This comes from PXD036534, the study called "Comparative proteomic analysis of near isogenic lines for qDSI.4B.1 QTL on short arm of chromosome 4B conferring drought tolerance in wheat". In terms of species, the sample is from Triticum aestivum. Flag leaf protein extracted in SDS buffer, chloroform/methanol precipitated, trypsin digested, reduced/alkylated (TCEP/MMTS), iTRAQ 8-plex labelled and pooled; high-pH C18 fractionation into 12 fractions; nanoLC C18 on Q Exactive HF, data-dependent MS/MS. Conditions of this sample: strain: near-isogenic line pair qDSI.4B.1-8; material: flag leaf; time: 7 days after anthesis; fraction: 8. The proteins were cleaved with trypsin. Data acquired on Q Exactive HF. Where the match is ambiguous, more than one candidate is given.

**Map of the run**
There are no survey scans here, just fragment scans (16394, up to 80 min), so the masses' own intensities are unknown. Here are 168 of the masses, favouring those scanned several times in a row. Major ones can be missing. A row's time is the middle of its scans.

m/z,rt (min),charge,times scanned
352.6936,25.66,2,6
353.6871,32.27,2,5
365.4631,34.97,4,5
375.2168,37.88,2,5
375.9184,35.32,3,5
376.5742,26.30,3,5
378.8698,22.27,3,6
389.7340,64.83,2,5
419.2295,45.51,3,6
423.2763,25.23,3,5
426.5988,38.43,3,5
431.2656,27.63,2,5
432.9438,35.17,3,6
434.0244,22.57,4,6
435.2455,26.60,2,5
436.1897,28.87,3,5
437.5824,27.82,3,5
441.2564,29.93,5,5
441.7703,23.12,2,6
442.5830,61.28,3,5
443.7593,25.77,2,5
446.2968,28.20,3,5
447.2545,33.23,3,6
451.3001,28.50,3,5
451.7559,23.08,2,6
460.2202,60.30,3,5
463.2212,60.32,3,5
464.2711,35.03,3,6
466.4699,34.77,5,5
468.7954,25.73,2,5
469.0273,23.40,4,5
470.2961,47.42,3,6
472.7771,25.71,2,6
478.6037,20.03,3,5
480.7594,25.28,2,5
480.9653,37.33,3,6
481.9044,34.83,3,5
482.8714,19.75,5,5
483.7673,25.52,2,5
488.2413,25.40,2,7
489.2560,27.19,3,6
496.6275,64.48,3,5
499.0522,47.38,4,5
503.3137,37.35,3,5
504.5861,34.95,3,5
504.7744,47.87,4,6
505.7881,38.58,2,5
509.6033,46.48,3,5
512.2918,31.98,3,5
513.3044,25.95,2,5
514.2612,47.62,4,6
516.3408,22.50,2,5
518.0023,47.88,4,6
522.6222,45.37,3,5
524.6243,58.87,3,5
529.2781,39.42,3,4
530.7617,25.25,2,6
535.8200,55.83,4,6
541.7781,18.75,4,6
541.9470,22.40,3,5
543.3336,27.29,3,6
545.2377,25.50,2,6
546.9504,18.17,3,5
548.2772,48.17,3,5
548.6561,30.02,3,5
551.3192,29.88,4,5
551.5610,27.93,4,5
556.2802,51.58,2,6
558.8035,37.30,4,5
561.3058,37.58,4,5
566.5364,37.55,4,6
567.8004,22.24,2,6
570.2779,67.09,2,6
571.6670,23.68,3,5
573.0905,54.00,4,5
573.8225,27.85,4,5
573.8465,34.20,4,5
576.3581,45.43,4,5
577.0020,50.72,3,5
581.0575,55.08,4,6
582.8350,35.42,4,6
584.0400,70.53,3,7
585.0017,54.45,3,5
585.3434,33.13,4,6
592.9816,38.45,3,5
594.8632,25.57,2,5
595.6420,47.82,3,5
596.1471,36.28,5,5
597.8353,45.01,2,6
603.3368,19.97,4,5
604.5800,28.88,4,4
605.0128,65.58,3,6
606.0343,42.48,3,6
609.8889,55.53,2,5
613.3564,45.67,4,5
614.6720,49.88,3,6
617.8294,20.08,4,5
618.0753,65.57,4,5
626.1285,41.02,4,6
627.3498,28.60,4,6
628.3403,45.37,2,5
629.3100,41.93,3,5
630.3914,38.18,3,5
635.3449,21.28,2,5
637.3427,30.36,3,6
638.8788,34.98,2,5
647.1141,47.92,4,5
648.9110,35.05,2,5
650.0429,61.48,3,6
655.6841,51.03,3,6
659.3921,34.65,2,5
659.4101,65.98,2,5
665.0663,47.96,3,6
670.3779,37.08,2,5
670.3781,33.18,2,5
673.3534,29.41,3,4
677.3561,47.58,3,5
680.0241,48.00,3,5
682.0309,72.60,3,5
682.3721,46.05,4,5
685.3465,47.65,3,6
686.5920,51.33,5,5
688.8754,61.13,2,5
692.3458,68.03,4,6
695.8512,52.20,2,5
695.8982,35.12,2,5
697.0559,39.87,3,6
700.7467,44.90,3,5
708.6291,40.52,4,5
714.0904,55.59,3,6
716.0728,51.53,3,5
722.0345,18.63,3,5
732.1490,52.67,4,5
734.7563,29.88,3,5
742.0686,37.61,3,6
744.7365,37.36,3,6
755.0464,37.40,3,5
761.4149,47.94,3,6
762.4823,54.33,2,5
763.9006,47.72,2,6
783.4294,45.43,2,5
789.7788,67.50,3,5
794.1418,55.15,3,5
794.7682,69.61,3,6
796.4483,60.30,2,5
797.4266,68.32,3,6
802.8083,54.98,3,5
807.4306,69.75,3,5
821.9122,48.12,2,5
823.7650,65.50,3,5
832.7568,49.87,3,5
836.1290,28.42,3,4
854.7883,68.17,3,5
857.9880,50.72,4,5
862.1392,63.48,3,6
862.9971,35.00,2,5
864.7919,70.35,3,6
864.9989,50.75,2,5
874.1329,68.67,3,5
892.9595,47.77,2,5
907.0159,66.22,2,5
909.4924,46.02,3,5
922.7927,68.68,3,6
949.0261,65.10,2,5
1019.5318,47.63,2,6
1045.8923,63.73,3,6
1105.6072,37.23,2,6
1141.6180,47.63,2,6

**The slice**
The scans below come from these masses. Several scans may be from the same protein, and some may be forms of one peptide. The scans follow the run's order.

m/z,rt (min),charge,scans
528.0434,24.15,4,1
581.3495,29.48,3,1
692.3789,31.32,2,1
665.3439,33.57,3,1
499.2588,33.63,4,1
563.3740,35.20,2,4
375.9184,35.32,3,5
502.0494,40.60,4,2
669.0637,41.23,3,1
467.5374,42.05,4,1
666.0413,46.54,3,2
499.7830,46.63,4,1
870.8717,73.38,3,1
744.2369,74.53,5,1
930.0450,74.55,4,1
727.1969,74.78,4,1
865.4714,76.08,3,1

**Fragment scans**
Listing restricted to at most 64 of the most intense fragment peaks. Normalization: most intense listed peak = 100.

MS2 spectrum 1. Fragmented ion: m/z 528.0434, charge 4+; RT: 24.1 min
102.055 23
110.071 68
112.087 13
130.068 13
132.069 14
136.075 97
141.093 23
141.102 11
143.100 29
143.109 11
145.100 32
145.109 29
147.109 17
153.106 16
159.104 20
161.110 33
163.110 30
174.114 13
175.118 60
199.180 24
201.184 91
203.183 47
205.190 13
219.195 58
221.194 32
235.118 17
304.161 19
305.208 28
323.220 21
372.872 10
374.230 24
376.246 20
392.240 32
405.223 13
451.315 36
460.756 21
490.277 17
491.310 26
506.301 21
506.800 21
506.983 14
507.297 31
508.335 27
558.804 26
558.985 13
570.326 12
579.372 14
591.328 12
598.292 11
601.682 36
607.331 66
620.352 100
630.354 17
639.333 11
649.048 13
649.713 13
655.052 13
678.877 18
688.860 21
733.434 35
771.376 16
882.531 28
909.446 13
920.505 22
Interpretation: [iTRAQ8plex]-SVEIYPHNK[iTRAQ8plex]EER (99%)
Ions assigned: E immonium (102.055), H immonium (110.071), R-NH3 immonium (112.087), Y immonium (136.075), y1+ (175.118), y2+ (304.161), cleaved tag (305.208), y6+++ (372.872), b1+ (392.240), y7+++ (405.223), y5++ (490.277), b2+ (491.310), y6++ (558.804), y7++ (607.331), b3+ (620.352), y8++ (688.860), b4+ (733.434)

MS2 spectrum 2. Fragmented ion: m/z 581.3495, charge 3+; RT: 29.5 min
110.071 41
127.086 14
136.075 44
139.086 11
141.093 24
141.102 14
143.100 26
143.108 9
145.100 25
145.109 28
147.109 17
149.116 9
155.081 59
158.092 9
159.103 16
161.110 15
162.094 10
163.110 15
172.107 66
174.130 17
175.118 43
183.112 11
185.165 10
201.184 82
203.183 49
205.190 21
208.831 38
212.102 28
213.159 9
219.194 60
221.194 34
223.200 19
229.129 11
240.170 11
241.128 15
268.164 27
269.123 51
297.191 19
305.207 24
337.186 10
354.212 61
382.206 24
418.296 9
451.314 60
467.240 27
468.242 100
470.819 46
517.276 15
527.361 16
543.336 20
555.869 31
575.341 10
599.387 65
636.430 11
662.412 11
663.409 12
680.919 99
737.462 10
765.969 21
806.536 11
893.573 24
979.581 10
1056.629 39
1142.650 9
Interpretation: GGPGLYSGIGK[iTRAQ8plex]K[iTRAQ8plex] (99%)
Ions assigned: Y immonium (136.075), b3+ (212.102), a4+ (241.128), internal PGL (268.164), b4+ (269.123), a5+ (354.212), b5+ (382.206), y1+ (451.314), y3++ (470.819), y4++ (527.361), y10+++ (543.336), y5++ (555.869), precursor-H2O+++ (575.341), y6++ (599.387), y7++ (680.919), y8++ (737.462), y9++ (765.969)

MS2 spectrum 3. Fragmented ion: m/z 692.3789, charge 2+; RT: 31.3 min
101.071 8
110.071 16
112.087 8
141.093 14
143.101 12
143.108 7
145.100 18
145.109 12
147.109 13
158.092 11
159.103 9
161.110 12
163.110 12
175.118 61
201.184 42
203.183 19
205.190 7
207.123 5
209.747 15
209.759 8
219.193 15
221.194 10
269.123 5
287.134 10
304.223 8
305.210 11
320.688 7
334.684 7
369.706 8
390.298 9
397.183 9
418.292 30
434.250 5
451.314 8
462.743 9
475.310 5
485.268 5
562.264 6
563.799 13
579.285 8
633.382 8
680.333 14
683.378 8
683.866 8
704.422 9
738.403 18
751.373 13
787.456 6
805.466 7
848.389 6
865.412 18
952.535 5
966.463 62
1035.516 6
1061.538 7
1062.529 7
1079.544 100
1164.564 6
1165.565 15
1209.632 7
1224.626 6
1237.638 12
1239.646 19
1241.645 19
Interpretation: [iTRAQ8plex]-LTNATFQER (99%)
Ions assigned: Q immonium (101.071), R-NH3 immonium (112.087), y1-NH3+ (158.092), y1+ (175.118), y2-NH3+ (287.134), cleaved tag (305.210), a1+ (390.298), b1+ (418.292), y4-NH3+ (562.264), y4+ (579.285), b3+ (633.382), y5+ (680.333), precursor-H2O++ (683.378), precursor-NH3++ (683.866), b4+ (704.422), y6+ (751.373), b5-H2O+ (787.456), b5+ (805.466), y7-NH3+ (848.389), y7+ (865.412), b6+ (952.535), y8+ (966.463), b8+ (1209.632)

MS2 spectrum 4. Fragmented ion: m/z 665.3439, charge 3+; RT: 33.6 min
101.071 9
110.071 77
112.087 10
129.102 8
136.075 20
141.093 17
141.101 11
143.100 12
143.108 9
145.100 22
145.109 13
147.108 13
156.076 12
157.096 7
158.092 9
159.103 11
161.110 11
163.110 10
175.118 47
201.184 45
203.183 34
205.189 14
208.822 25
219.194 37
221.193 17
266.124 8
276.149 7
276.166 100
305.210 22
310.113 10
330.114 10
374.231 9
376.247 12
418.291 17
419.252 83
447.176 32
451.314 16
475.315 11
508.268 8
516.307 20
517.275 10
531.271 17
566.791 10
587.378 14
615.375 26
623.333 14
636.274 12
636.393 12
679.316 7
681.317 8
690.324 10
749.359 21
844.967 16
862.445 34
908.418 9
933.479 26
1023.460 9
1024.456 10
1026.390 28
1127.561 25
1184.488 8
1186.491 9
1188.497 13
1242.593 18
Interpretation: [iTRAQ8plex]-NPVHN[Deamidated]GHALLMNDTR (99%)
Ions assigned: H immonium (110.071), R-NH3 immonium (112.087), y1-NH3+ (158.092), y1+ (175.118), internal GHA (266.124), y2+ (276.166), cleaved tag (305.210), internal HN[Deamidated]G (310.113), b1+ (419.252), b2+ (516.307), b7++ (531.271), b8++ (566.791), a3+ (587.378), b3+ (615.375), b9++ (623.333), y5+ (636.274), y12-H2O++ (681.317), y12++ (690.324), y6+ (749.359), y7+ (862.445), y8+ (933.479), y10+ (1127.561), y11+ (1242.593)

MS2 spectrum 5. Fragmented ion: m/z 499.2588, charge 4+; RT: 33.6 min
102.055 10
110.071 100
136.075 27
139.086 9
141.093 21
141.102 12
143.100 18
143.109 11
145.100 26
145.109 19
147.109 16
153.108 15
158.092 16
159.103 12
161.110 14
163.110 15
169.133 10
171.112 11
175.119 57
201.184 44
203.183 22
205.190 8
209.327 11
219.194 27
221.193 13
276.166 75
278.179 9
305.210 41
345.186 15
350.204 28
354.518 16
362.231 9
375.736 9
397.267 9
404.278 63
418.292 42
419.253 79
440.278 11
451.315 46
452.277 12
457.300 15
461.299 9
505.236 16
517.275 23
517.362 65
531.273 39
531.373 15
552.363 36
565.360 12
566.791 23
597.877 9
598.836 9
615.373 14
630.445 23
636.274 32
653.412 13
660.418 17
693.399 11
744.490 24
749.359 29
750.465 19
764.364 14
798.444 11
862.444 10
The same neutral mass as scan 4, in a different charge state and at about the same time. The peaks in common include scan 4's b3+, b7++, b8++, y1+, y2+, y5+, y6+ and y7+.
Interpretation: [iTRAQ8plex]-NPVHN[Deamidated]GHALLMNDTR (95%)
Ions assigned: H immonium (110.071), y1-NH3+ (158.092), y1+ (175.119), y2+ (276.166), cleaved tag (305.210), b7+++ (354.518), b1+ (419.253), y4+ (505.236), b7++ (531.273), b8++ (566.791), b3+ (615.373), y5+ (636.274), y6+ (749.359), y7+ (862.444)

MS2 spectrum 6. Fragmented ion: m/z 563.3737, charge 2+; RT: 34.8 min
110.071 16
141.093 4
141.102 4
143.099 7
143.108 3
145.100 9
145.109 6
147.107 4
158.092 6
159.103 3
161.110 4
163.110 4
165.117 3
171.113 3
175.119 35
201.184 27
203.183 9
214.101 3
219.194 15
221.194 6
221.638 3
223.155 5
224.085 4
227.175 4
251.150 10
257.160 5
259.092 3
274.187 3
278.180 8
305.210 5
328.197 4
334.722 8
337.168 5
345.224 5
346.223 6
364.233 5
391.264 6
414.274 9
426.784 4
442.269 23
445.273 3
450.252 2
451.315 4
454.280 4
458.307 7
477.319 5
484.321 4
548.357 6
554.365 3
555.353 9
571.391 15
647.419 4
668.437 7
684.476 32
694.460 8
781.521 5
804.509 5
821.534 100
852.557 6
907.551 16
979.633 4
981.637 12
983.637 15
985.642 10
Interpretation: [iTRAQ8plex]-HLLLAVR (99%)
Ions assigned: H immonium (110.071), y1-NH3+ (158.092), y1+ (175.119), y2-NH3+ (257.160), y2+ (274.187), cleaved tag (305.210), y3-NH3+ (328.197), y3+ (345.224), b4++ (391.264), a1+ (414.274), b5++ (426.784), b1+ (442.269), y4+ (458.307), precursor-H2O++ (554.365), b2+ (555.353), y5+ (571.391), b3+ (668.437), y6+ (684.476), b4+ (781.521), b5+ (852.557)

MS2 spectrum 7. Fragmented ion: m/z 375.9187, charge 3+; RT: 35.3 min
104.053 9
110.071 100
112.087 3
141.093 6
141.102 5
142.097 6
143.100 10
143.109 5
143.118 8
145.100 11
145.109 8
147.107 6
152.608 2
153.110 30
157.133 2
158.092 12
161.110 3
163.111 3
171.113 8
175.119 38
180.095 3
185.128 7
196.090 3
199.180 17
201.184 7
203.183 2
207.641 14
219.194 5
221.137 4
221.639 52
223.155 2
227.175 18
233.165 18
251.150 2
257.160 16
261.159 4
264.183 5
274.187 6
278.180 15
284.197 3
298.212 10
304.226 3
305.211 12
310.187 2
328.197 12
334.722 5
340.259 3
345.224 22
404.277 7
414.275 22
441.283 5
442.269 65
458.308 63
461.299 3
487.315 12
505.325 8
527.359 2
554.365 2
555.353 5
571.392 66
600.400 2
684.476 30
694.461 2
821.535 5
The same neutral mass as scan 6, in a different charge state. Recurring here: scan 6's b1+, b2+, y1+, y2+, y3+, y4+, y5+ and y6+.
Interpretation: [iTRAQ8plex]-HLLLAVR (99%)
Ions assigned: H immonium (110.071), R-NH3 immonium (112.087), internal AV-CO (143.118), internal LA-CO (157.133), y1-NH3+ (158.092), internal AV (171.113), y1+ (175.119), internal LA (185.128), internal LL-CO (199.180), b1++ (221.639), internal LL (227.175), y2-NH3+ (257.160), y2+ (274.187), b2++ (278.180), internal LAV (284.197), internal LLA (298.212), cleaved tag (305.211), y3-NH3+ (328.197), b3++ (334.722), internal LLL (340.259), y3+ (345.224), a1+ (414.275), y4-NH3+ (441.283), b1+ (442.269), y4+ (458.308), a2+ (527.359), y5-NH3+ (554.365), b2+ (555.353), y5+ (571.392), y6+ (684.476)

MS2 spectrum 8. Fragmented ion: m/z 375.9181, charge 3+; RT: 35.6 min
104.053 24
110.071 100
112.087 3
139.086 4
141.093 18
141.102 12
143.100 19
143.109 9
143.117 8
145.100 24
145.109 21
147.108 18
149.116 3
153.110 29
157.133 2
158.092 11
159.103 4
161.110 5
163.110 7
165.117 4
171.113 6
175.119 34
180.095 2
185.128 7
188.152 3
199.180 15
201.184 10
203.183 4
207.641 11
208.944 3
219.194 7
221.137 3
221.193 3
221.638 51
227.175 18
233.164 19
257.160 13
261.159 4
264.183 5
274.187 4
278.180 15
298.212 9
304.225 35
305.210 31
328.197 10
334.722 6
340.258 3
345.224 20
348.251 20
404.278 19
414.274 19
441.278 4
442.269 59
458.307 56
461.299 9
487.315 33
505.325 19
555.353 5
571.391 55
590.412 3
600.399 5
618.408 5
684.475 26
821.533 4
Same neutral mass as scan 6, at another charge. Shared peaks include that scan's b1+, b2+, y1+, y2+, y3+, y4+, y5+ and y6+.
Interpretation: [iTRAQ8plex]-HLLLAVR (99%)
Ions assigned: H immonium (110.071), R-NH3 immonium (112.087), internal AV-CO (143.117), internal LA-CO (157.133), y1-NH3+ (158.092), internal AV (171.113), y1+ (175.119), internal LA (185.128), internal LL-CO (199.180), b1++ (221.638), internal LL (227.175), y2-NH3+ (257.160), y2+ (274.187), b2++ (278.180), internal LLA (298.212), cleaved tag (305.210), y3-NH3+ (328.197), b3++ (334.722), internal LLL (340.258), y3+ (345.224), a1+ (414.274), y4-NH3+ (441.278), b1+ (442.269), y4+ (458.307), b2+ (555.353), y5+ (571.391), y6+ (684.475)

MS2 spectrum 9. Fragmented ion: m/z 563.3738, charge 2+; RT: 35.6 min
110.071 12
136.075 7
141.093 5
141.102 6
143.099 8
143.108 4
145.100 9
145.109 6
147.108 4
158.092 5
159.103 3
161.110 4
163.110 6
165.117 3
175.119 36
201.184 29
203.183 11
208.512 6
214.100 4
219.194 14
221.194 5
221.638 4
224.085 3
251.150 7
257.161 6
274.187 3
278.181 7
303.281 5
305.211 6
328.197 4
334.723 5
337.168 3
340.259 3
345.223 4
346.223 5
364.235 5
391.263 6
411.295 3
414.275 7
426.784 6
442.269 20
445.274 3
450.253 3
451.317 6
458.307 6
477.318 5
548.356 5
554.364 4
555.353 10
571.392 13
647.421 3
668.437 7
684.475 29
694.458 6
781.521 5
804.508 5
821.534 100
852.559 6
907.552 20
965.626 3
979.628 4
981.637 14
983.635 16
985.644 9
Same precursor as scan 6. Shared peaks include scan 6's b5+, b5++, y1+, y2+, y3+, y4+, y5+ and y6+.
Interpretation: [iTRAQ8plex]-HLLLAVR (99%)
Ions assigned: H immonium (110.071), y1-NH3+ (158.092), y1+ (175.119), y2-NH3+ (257.161), y2+ (274.187), cleaved tag (305.211), y3-NH3+ (328.197), internal LLL (340.259), y3+ (345.223), b4++ (391.263), internal LLLA (411.295), a1+ (414.275), b5++ (426.784), b1+ (442.269), y4+ (458.307), precursor-H2O++ (554.364), b2+ (555.353), y5+ (571.392), b3+ (668.437), y6+ (684.475), b4+ (781.521), b5+ (852.559)

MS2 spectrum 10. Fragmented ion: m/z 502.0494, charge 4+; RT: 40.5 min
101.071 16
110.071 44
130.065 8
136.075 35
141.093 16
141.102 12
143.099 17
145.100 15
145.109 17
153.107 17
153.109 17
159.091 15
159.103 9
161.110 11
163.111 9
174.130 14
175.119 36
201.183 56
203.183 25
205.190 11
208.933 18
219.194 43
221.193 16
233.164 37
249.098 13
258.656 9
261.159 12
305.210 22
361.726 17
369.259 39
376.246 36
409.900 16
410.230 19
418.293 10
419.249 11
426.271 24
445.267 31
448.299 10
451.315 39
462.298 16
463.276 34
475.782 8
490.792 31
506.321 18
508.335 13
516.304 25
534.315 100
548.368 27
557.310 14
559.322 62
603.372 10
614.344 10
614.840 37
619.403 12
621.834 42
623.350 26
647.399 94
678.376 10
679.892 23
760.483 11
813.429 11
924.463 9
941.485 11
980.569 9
Interpretation: [iTRAQ8plex]-ASALIQHEFRPK[iTRAQ8plex] (99%)
Ions assigned: Q immonium (101.071), H immonium (110.071), cleaved tag (305.210), b1+ (376.246), y4++ (426.271), b2-H2O+ (445.267), y1+ (451.315), b2+ (463.276), y5++ (490.792), a3+ (506.321), b3-H2O+ (516.304), b3+ (534.315), y2+ (548.368), y6++ (559.322), y7-H2O++ (614.344), y7-NH3++ (614.840), a4+ (619.403), y7++ (623.350), b4+ (647.399), y8++ (679.892), b5+ (760.483), y5+ (980.569)

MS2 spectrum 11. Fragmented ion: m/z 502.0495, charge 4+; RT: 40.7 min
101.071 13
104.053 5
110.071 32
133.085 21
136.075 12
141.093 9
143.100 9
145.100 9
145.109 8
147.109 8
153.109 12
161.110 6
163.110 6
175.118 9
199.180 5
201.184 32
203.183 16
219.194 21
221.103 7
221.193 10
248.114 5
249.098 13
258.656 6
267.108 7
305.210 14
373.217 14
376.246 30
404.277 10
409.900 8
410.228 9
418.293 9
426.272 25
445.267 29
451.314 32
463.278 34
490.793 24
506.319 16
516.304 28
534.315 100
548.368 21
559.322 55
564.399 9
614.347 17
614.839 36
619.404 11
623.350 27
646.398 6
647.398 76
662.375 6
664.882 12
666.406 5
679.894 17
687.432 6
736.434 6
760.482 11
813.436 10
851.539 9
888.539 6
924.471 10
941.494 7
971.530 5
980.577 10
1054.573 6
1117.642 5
Same precursor as scan 10 and at about the same time. Recurring here: that scan's y1+, y2+, y4++, y5+, y5++, y6++, y7++ and y8++.
Interpretation: [iTRAQ8plex]-ASALIQHEFRPK[iTRAQ8plex] (99%)
Ions assigned: Q immonium (101.071), H immonium (110.071), internal HE-H2O (249.098), internal HE (267.108), cleaved tag (305.210), y6+++ (373.217), b1+ (376.246), y4++ (426.272), b2-H2O+ (445.267), y1+ (451.314), b2+ (463.278), y5++ (490.793), a3+ (506.319), b3-H2O+ (516.304), b3+ (534.315), y2+ (548.368), y6++ (559.322), y7-H2O++ (614.347), y7-NH3++ (614.839), a4+ (619.404), y7++ (623.350), b4+ (647.398), y8++ (679.894), y9++ (736.434), b5+ (760.482), y4+ (851.539), b6+ (888.539), y5+ (980.577), y6+ (1117.642)

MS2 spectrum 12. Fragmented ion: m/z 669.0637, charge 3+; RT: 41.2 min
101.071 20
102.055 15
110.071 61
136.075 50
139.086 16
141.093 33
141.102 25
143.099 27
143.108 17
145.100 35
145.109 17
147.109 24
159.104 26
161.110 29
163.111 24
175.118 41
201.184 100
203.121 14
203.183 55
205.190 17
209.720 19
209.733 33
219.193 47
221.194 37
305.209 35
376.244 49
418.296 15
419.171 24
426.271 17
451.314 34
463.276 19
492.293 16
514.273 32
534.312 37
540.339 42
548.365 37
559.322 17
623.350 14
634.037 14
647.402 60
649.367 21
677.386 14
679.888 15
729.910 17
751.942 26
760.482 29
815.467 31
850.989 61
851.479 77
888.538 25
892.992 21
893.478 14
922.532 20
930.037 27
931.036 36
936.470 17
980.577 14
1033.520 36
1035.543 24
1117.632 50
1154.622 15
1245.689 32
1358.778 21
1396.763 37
Same neutral mass as scan 11, at another charge. Shared peaks include that scan's y1+, y2+, y4++, y5+, y6+, y6++, y7++ and y8++.
Interpretation: [iTRAQ8plex]-ASALIQHEFRPK[iTRAQ8plex] (99%)
Ions assigned: Q immonium (101.071), E immonium (102.055), H immonium (110.071), cleaved tag (305.209), b1+ (376.244), y4++ (426.271), y1+ (451.314), b2+ (463.276), b3+ (534.312), y2+ (548.365), y6++ (559.322), y7++ (623.350), b4+ (647.402), y8++ (679.888), b5+ (760.482), y11++ (815.467), b6+ (888.538), y5+ (980.577), y6+ (1117.632), b8+ (1154.622), y7+ (1245.689), y8+ (1358.778)

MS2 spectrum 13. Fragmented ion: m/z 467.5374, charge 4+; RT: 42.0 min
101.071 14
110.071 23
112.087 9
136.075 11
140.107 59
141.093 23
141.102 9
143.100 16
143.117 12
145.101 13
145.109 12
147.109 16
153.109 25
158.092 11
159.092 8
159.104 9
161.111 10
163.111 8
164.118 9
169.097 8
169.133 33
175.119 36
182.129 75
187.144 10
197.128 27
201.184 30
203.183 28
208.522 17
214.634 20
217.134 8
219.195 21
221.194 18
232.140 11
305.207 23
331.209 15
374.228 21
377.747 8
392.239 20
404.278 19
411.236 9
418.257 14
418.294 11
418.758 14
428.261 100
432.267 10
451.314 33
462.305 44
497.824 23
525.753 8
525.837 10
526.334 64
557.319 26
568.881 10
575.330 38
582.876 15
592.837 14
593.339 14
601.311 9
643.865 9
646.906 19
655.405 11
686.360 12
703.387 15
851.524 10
Interpretation: [iTRAQ8plex]-SVK[iTRAQ8plex]AGLQFPVGR (99%)
Ions assigned: Q immonium (101.071), R-NH3 immonium (112.087), y1-NH3+ (158.092), y1+ (175.119), y4++ (214.634), y2+ (232.140), y3+ (331.209), b1+ (392.239), y4-NH3+ (411.236), y4+ (428.261), b3++ (462.305), b4++ (497.824), b5++ (526.334), y5+ (575.330), b6++ (582.876), b7++ (646.906), y6-NH3+ (686.360), y6+ (703.387)

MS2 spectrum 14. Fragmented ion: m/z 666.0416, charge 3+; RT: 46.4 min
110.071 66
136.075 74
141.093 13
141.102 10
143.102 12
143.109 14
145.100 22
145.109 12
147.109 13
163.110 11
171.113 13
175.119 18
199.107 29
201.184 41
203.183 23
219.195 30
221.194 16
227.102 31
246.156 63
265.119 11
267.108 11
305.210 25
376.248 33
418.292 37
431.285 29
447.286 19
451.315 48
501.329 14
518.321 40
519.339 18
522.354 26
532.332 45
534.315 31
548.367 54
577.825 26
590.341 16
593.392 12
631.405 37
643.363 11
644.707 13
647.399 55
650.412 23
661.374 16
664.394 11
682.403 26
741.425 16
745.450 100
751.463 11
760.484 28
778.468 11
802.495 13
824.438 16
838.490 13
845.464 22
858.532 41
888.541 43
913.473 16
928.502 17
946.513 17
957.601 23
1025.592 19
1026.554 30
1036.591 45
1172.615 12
Interpretation: [iTRAQ8plex]-ASALIQHEFM[Oxidation]PK[iTRAQ8plex] (99%)
Ions assigned: H immonium (110.071), cleaved tag (305.210), b1+ (376.248), y1+ (451.315), b3+ (534.315), y2+ (548.367), b8++ (577.825), precursor-CH4SO+++ (644.707), b4+ (647.399), b5+ (760.484), y4-CH4SO+ (778.468), b6+ (888.541), b7+ (1025.592)
Probably co-isolated: [iTRAQ8plex]-AAALNIVPTSTGAAK[iTRAQ8plex] [z=3] - b2+ (447.286), b3+ (518.321), y2+ (522.354), y3+ (593.392), b4+ (631.405), y4+ (650.412), b5+ (745.450), y6+ (838.490), b6+ (858.532), b7+ (957.601), y8+ (1036.591)

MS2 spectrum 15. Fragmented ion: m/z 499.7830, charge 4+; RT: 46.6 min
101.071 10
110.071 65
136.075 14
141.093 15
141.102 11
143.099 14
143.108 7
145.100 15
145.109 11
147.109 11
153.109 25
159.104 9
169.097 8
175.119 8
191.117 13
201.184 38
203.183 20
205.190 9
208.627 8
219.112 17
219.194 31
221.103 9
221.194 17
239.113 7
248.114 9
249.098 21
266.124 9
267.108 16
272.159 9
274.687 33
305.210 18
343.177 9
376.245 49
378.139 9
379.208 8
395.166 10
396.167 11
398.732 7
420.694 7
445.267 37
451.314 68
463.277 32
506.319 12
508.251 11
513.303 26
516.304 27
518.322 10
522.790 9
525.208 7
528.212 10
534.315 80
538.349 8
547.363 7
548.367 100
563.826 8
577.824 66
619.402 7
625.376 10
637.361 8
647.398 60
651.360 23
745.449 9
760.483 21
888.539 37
The same neutral mass as scan 14, at another charge and at about the same time. The peaks in common include scan 14's b1+, b3+, b4+, b5+, b6+, b8++, y1+ and y2+.
Interpretation: [iTRAQ8plex]-ASALIQHEFM[Oxidation]PK[iTRAQ8plex] (99%)
Ions assigned: Q immonium (101.071), H immonium (110.071), internal HE-CO (239.113), internal HE-H2O (249.098), internal QH (266.124), internal HE (267.108), internal SAL (272.159), y2++ (274.687), cleaved tag (305.210), b1+ (376.245), internal IQH (379.208), internal QHE (395.166), b2-H2O+ (445.267), y1+ (451.314), b2+ (463.277), a3+ (506.319), internal IQHE (508.251), b7++ (513.303), b3-H2O+ (516.304), b3+ (534.315), y2+ (548.367), b8++ (577.824), a4+ (619.402), b4+ (647.398), b9++ (651.360), b5+ (760.483), b6+ (888.539)

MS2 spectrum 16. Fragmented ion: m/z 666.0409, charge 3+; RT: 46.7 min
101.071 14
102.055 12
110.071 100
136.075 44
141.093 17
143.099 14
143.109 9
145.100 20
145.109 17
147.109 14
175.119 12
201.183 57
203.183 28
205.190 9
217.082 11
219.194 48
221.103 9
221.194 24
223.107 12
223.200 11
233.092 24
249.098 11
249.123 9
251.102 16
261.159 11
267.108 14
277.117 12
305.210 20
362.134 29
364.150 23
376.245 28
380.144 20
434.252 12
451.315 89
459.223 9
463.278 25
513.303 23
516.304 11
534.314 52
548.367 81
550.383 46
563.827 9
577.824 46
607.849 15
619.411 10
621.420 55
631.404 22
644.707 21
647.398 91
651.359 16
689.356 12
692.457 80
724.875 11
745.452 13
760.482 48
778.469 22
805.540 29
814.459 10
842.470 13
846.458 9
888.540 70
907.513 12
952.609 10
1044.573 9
The same neutral mass as scan 15, at another charge and at about the same time. Shared peaks include that scan's b4+, b5+, b6+, b7++, b8++, b9++, y1+ and y2+.
Interpretation: [iTRAQ8plex]-ASALIQHEFM[Oxidation]PK[iTRAQ8plex] (99%)
Ions assigned: Q immonium (101.071), E immonium (102.055), H immonium (110.071), internal HE-H2O (249.098), internal EF-CO (249.123), internal HE (267.108), internal EF (277.117), cleaved tag (305.210), b1+ (376.245), y1+ (451.315), b2+ (463.278), b7++ (513.303), b3-H2O+ (516.304), b3+ (534.314), y2+ (548.367), b8++ (577.824), y3-CH4SO+ (631.404), precursor-CH4SO+++ (644.707), b4+ (647.398), b9++ (651.359), b10++ (724.875), b5+ (760.482), y4-CH4SO+ (778.469), y4+ (842.470), b6+ (888.540), y5-CH4SO+ (907.513), y6-CH4SO+ (1044.573)

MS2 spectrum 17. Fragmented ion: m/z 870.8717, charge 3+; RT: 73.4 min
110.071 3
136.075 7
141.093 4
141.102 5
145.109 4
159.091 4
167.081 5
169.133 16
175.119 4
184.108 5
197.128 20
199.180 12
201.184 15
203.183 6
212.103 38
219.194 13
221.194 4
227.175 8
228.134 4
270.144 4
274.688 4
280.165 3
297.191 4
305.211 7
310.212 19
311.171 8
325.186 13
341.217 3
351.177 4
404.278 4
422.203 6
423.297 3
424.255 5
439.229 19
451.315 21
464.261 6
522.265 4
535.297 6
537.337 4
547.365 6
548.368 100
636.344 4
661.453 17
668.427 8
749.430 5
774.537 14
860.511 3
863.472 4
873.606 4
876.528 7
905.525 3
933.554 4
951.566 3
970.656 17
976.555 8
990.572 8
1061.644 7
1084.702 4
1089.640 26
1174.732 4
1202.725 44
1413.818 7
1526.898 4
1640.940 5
Interpretation: LLAGVTIAHGGVIPNINPVLLPK[iTRAQ8plex] (50%); alternatively LLAGVTIAHGGVLPNINPVLLPK[iTRAQ8plex] (50%)
Ions assigned under the best match: H immonium (110.071), internal PV-CO (169.133), internal PN-CO (184.108), internal PV (197.128), a2+ (199.180), internal PN (212.103), b2+ (227.175), internal NI (228.134), y2++ (274.688), cleaved tag (305.211), internal VIP (310.212), internal NPV (311.171), internal IPN (325.186), internal LAGV (341.217), internal HGGV (351.177), internal PVLL (423.297), internal VIPN (424.255), internal PNIN (439.229), y1+ (451.315), b6-H2O+ (537.337), y2+ (548.368), y3+ (661.453), b7+ (668.427), y4+ (774.537), y5+ (873.606), b9+ (876.528), b10+ (933.554), y6+ (970.656), b11+ (990.572), a12+ (1061.644), y7+ (1084.702), b12+ (1089.640), a13+ (1174.732), b13+ (1202.725), b15+ (1413.818), b16+ (1526.898), b17+ (1640.940)

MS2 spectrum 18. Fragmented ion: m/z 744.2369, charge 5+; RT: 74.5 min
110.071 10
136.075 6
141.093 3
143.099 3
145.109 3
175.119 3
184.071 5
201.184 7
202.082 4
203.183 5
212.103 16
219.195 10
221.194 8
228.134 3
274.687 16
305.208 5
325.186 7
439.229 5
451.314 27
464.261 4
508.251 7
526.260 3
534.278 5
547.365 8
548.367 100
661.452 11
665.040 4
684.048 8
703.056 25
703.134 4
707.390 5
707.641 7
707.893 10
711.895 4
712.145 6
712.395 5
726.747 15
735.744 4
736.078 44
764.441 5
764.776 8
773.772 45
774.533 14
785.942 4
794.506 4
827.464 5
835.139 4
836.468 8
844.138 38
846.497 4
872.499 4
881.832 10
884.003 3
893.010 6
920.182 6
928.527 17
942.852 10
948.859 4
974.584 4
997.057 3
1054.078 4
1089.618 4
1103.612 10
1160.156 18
Interpretation: [iTRAQ8plex]-NDQELGRLLAGVTIAHGGVIPNINSVLLPK[iTRAQ8plex] (99%)
Ions assigned: H immonium (110.071), internal NS-H2O (184.071), internal NS (202.082), internal PN (212.103), internal NI (228.134), y2++ (274.687), internal IPN (325.186), internal PNIN (439.229), y1+ (451.314), internal PNINS (526.260), b2+ (534.278), y2+ (548.367), y3+ (661.452), b16+++ (665.040), b17+++ (684.048), b18+++ (703.056), b10++ (707.893), b19+++ (736.078), b20+++ (773.772), y4+ (774.533), b12++ (785.942), b13-H2O++ (827.464), b13++ (836.468), b22+++ (844.138), b23+++ (881.832), b14-H2O++ (884.003), b14++ (893.010), b15++ (928.527), b25+++ (948.859), b16++ (997.057), b18++ (1054.078), b29+++ (1089.618), b19++ (1103.612), b20++ (1160.156)

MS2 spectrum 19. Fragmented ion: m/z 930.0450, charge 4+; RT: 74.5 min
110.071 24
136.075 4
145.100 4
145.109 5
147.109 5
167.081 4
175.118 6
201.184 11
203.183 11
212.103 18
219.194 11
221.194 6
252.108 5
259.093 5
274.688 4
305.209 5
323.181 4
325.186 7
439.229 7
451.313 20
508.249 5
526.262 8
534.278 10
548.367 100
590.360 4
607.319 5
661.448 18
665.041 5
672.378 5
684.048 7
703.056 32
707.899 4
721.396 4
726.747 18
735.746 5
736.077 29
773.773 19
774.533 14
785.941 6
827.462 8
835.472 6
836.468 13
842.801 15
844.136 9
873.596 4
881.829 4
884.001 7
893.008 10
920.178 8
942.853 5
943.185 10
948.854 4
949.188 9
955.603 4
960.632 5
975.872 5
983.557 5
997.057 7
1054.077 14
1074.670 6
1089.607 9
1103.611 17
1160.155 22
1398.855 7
Same neutral mass as scan 18, at another charge and at about the same time. Recurring here: scan 18's b23+++, b25+++, b29+++, y1+, y2+, y2++, y3+ and y4+.
Interpretation: [iTRAQ8plex]-NDQELGRLLAGVTIAHGGVIPNINSVLLPK[iTRAQ8plex] (99%)
Ions assigned: H immonium (110.071), internal PN (212.103), internal HGG (252.108), y2++ (274.688), cleaved tag (305.209), internal IPN (325.186), internal PNIN (439.229), y1+ (451.313), internal PNINS (526.262), b2+ (534.278), y2+ (548.367), b8-NH3++ (607.319), y3+ (661.448), b16+++ (665.041), b9++ (672.378), b17+++ (684.048), b18+++ (703.056), b10++ (707.899), b19+++ (736.077), b20+++ (773.773), y4+ (774.533), b12++ (785.941), b13-H2O++ (827.462), b13++ (836.468), b22+++ (844.136), y5+ (873.596), b23+++ (881.829), b14-H2O++ (884.001), b14++ (893.008), b25+++ (948.854), b25+++ isotope (949.188), y6+ (960.632), b16++ (997.057), b18++ (1054.077), y7+ (1074.670), b29+++ (1089.607), b19++ (1103.611), b20++ (1160.155), y10+ (1398.855)

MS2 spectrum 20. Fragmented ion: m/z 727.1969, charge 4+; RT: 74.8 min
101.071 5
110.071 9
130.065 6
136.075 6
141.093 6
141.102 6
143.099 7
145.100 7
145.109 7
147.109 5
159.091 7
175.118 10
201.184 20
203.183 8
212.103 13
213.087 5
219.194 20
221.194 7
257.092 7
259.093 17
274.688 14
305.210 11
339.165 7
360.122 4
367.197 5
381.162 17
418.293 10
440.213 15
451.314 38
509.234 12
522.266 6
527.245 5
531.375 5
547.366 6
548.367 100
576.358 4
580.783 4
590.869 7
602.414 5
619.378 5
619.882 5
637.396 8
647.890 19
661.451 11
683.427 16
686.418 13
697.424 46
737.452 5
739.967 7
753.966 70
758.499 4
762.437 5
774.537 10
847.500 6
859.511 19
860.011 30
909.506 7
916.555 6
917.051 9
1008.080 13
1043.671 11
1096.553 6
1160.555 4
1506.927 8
Interpretation: [iTRAQ8plex]-LLAGVTIAHGGVIPN[Deamidated]INSVLLPK[iTRAQ8plex] (45%); alternatively [iTRAQ8plex]-LLAGVTIAHGGVIPNIN[Deamidated]SVLLPK[iTRAQ8plex] (45%)
Ions assigned under the best match: H immonium (110.071), internal PN[Deamidated] (213.087), y2++ (274.688), cleaved tag (305.210), b1+ (418.293), internal PN[Deamidated]IN (440.213), y1+ (451.314), internal PN[Deamidated]INS (527.245), b2+ (531.375), y2+ (548.367), b9++ (590.869), b3+ (602.414), b10++ (619.378), b10++ isotope (619.882), b11++ (647.890), y3+ (661.451), b12++ (697.424), b13++ (753.966), b5+ (758.499), y4+ (774.537), b15++ (860.011), b16++ (916.555), b16++ isotope (917.051), b18-H2O++ (1008.080), b8+ (1043.671), b13+ (1506.927)

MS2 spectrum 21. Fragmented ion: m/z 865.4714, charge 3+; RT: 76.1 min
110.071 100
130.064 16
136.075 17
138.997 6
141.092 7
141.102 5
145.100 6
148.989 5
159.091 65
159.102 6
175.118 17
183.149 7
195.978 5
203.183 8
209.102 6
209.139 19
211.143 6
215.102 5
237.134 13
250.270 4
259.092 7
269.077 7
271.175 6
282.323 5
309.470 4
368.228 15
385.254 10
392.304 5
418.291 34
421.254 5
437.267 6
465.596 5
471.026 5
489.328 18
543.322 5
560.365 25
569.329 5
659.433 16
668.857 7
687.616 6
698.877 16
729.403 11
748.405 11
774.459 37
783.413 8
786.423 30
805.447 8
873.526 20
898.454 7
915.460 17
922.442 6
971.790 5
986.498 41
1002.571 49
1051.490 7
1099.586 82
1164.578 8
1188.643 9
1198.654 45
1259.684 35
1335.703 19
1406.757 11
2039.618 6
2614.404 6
Interpretation: [iTRAQ8plex]-LAAVDVEWAHVLAEGWASPLR (99%)
Ions assigned: H immonium (110.071), W immonium (159.091), y1+ (175.118), internal PL-CO (183.149), internal AH (209.102), internal HV-CO (209.139), internal PL (211.143), internal VD (215.102), internal HV (237.134), y2-NH3+ (271.175), y3-NH3+ (368.228), y3+ (385.254), b1+ (418.291), internal AHVL (421.254), b2+ (489.328), y5+ (543.322), b3+ (560.365), b4+ (659.433), b10++ (698.877), y6+ (729.403), b11++ (748.405), b5+ (774.459), y7+ (786.423), b6+ (873.526), y8+ (915.460), y9+ (986.498), b7+ (1002.571), y10+ (1099.586), b8+ (1188.643), y11+ (1198.654), b9+ (1259.684), y12+ (1335.703), y13+ (1406.757)

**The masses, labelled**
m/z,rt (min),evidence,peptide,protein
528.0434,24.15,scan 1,[iTRAQ8plex]-SVEIYPHNK[iTRAQ8plex]EER,sulfate adenylyltransferase (A0A9R1JDR9)
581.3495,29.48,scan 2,GGPGLYSGIGK[iTRAQ8plex]K[iTRAQ8plex],VDAC1
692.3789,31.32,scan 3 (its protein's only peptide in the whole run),[iTRAQ8plex]-LTNATFQER,UBA domain-containing protein (A0A9R1I693) (rests on one peptide)
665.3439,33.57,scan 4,[iTRAQ8plex]-NPVHN[Deamidated]GHALLMNDTR,sulfate adenylyltransferase (A0A9R1JDR9)
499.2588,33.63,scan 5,[iTRAQ8plex]-NPVHN[Deamidated]GHALLMNDTR,sulfate adenylyltransferase (A0A9R1JDR9)
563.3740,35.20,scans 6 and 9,[iTRAQ8plex]-HLLLAVR,H2A-9 (or a close relative)
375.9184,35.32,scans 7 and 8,[iTRAQ8plex]-HLLLAVR,H2A-9 (or a close relative)
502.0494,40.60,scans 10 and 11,[iTRAQ8plex]-ASALIQHEFRPK[iTRAQ8plex],a variant or close relative of VDAC1
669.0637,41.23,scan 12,[iTRAQ8plex]-ASALIQHEFRPK[iTRAQ8plex],a variant or close relative of VDAC1
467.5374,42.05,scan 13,[iTRAQ8plex]-SVK[iTRAQ8plex]AGLQFPVGR,H2A-9 (or a close relative)
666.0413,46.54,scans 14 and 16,[iTRAQ8plex]-ASALIQHEFM[Oxidation]PK[iTRAQ8plex],VDAC1
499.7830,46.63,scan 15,[iTRAQ8plex]-ASALIQHEFM[Oxidation]PK[iTRAQ8plex],VDAC1
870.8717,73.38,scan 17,LLAGVTIAHGGVIPNINPVLLPK[iTRAQ8plex] (I or L uncertain),a variant or close relative of H2A-9
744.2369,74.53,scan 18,[iTRAQ8plex]-NDQELGRLLAGVTIAHGGVIPNINSVLLPK[iTRAQ8plex],H2A-9 (or a close relative)
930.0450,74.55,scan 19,[iTRAQ8plex]-NDQELGRLLAGVTIAHGGVIPNINSVLLPK[iTRAQ8plex],H2A-9 (or a close relative)
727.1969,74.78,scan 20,[iTRAQ8plex]-LLAGVTIAHGGVIPN[Deamidated]INSVLLPK[iTRAQ8plex] (site uncertain),H2A-9 (or a close relative)
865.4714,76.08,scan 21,[iTRAQ8plex]-LAAVDVEWAHVLAEGWASPLR,sulfate adenylyltransferase (A0A9R1JDR9)

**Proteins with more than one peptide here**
- Scans 1, 4, 5 and 21: 3 peptides of sulfate adenylyltransferase (CAMPLR22A2D_LOCUS279, A0A9R1JDR9). These scans cover residues 98-118, 182-193 and 265-279 of its 477 residues.
- Scans 2, 10, 11, 12, 14, 15 and 16: 3 peptides of Mitochondrial outer membrane porin (VDAC1, P46274) or of its close relatives.
- Scans 6, 7, 8, 9, 13, 17, 18, 19 and 20: 5 peptides of Histone H2A.1 (H2A-9, P02275) or of its close relatives.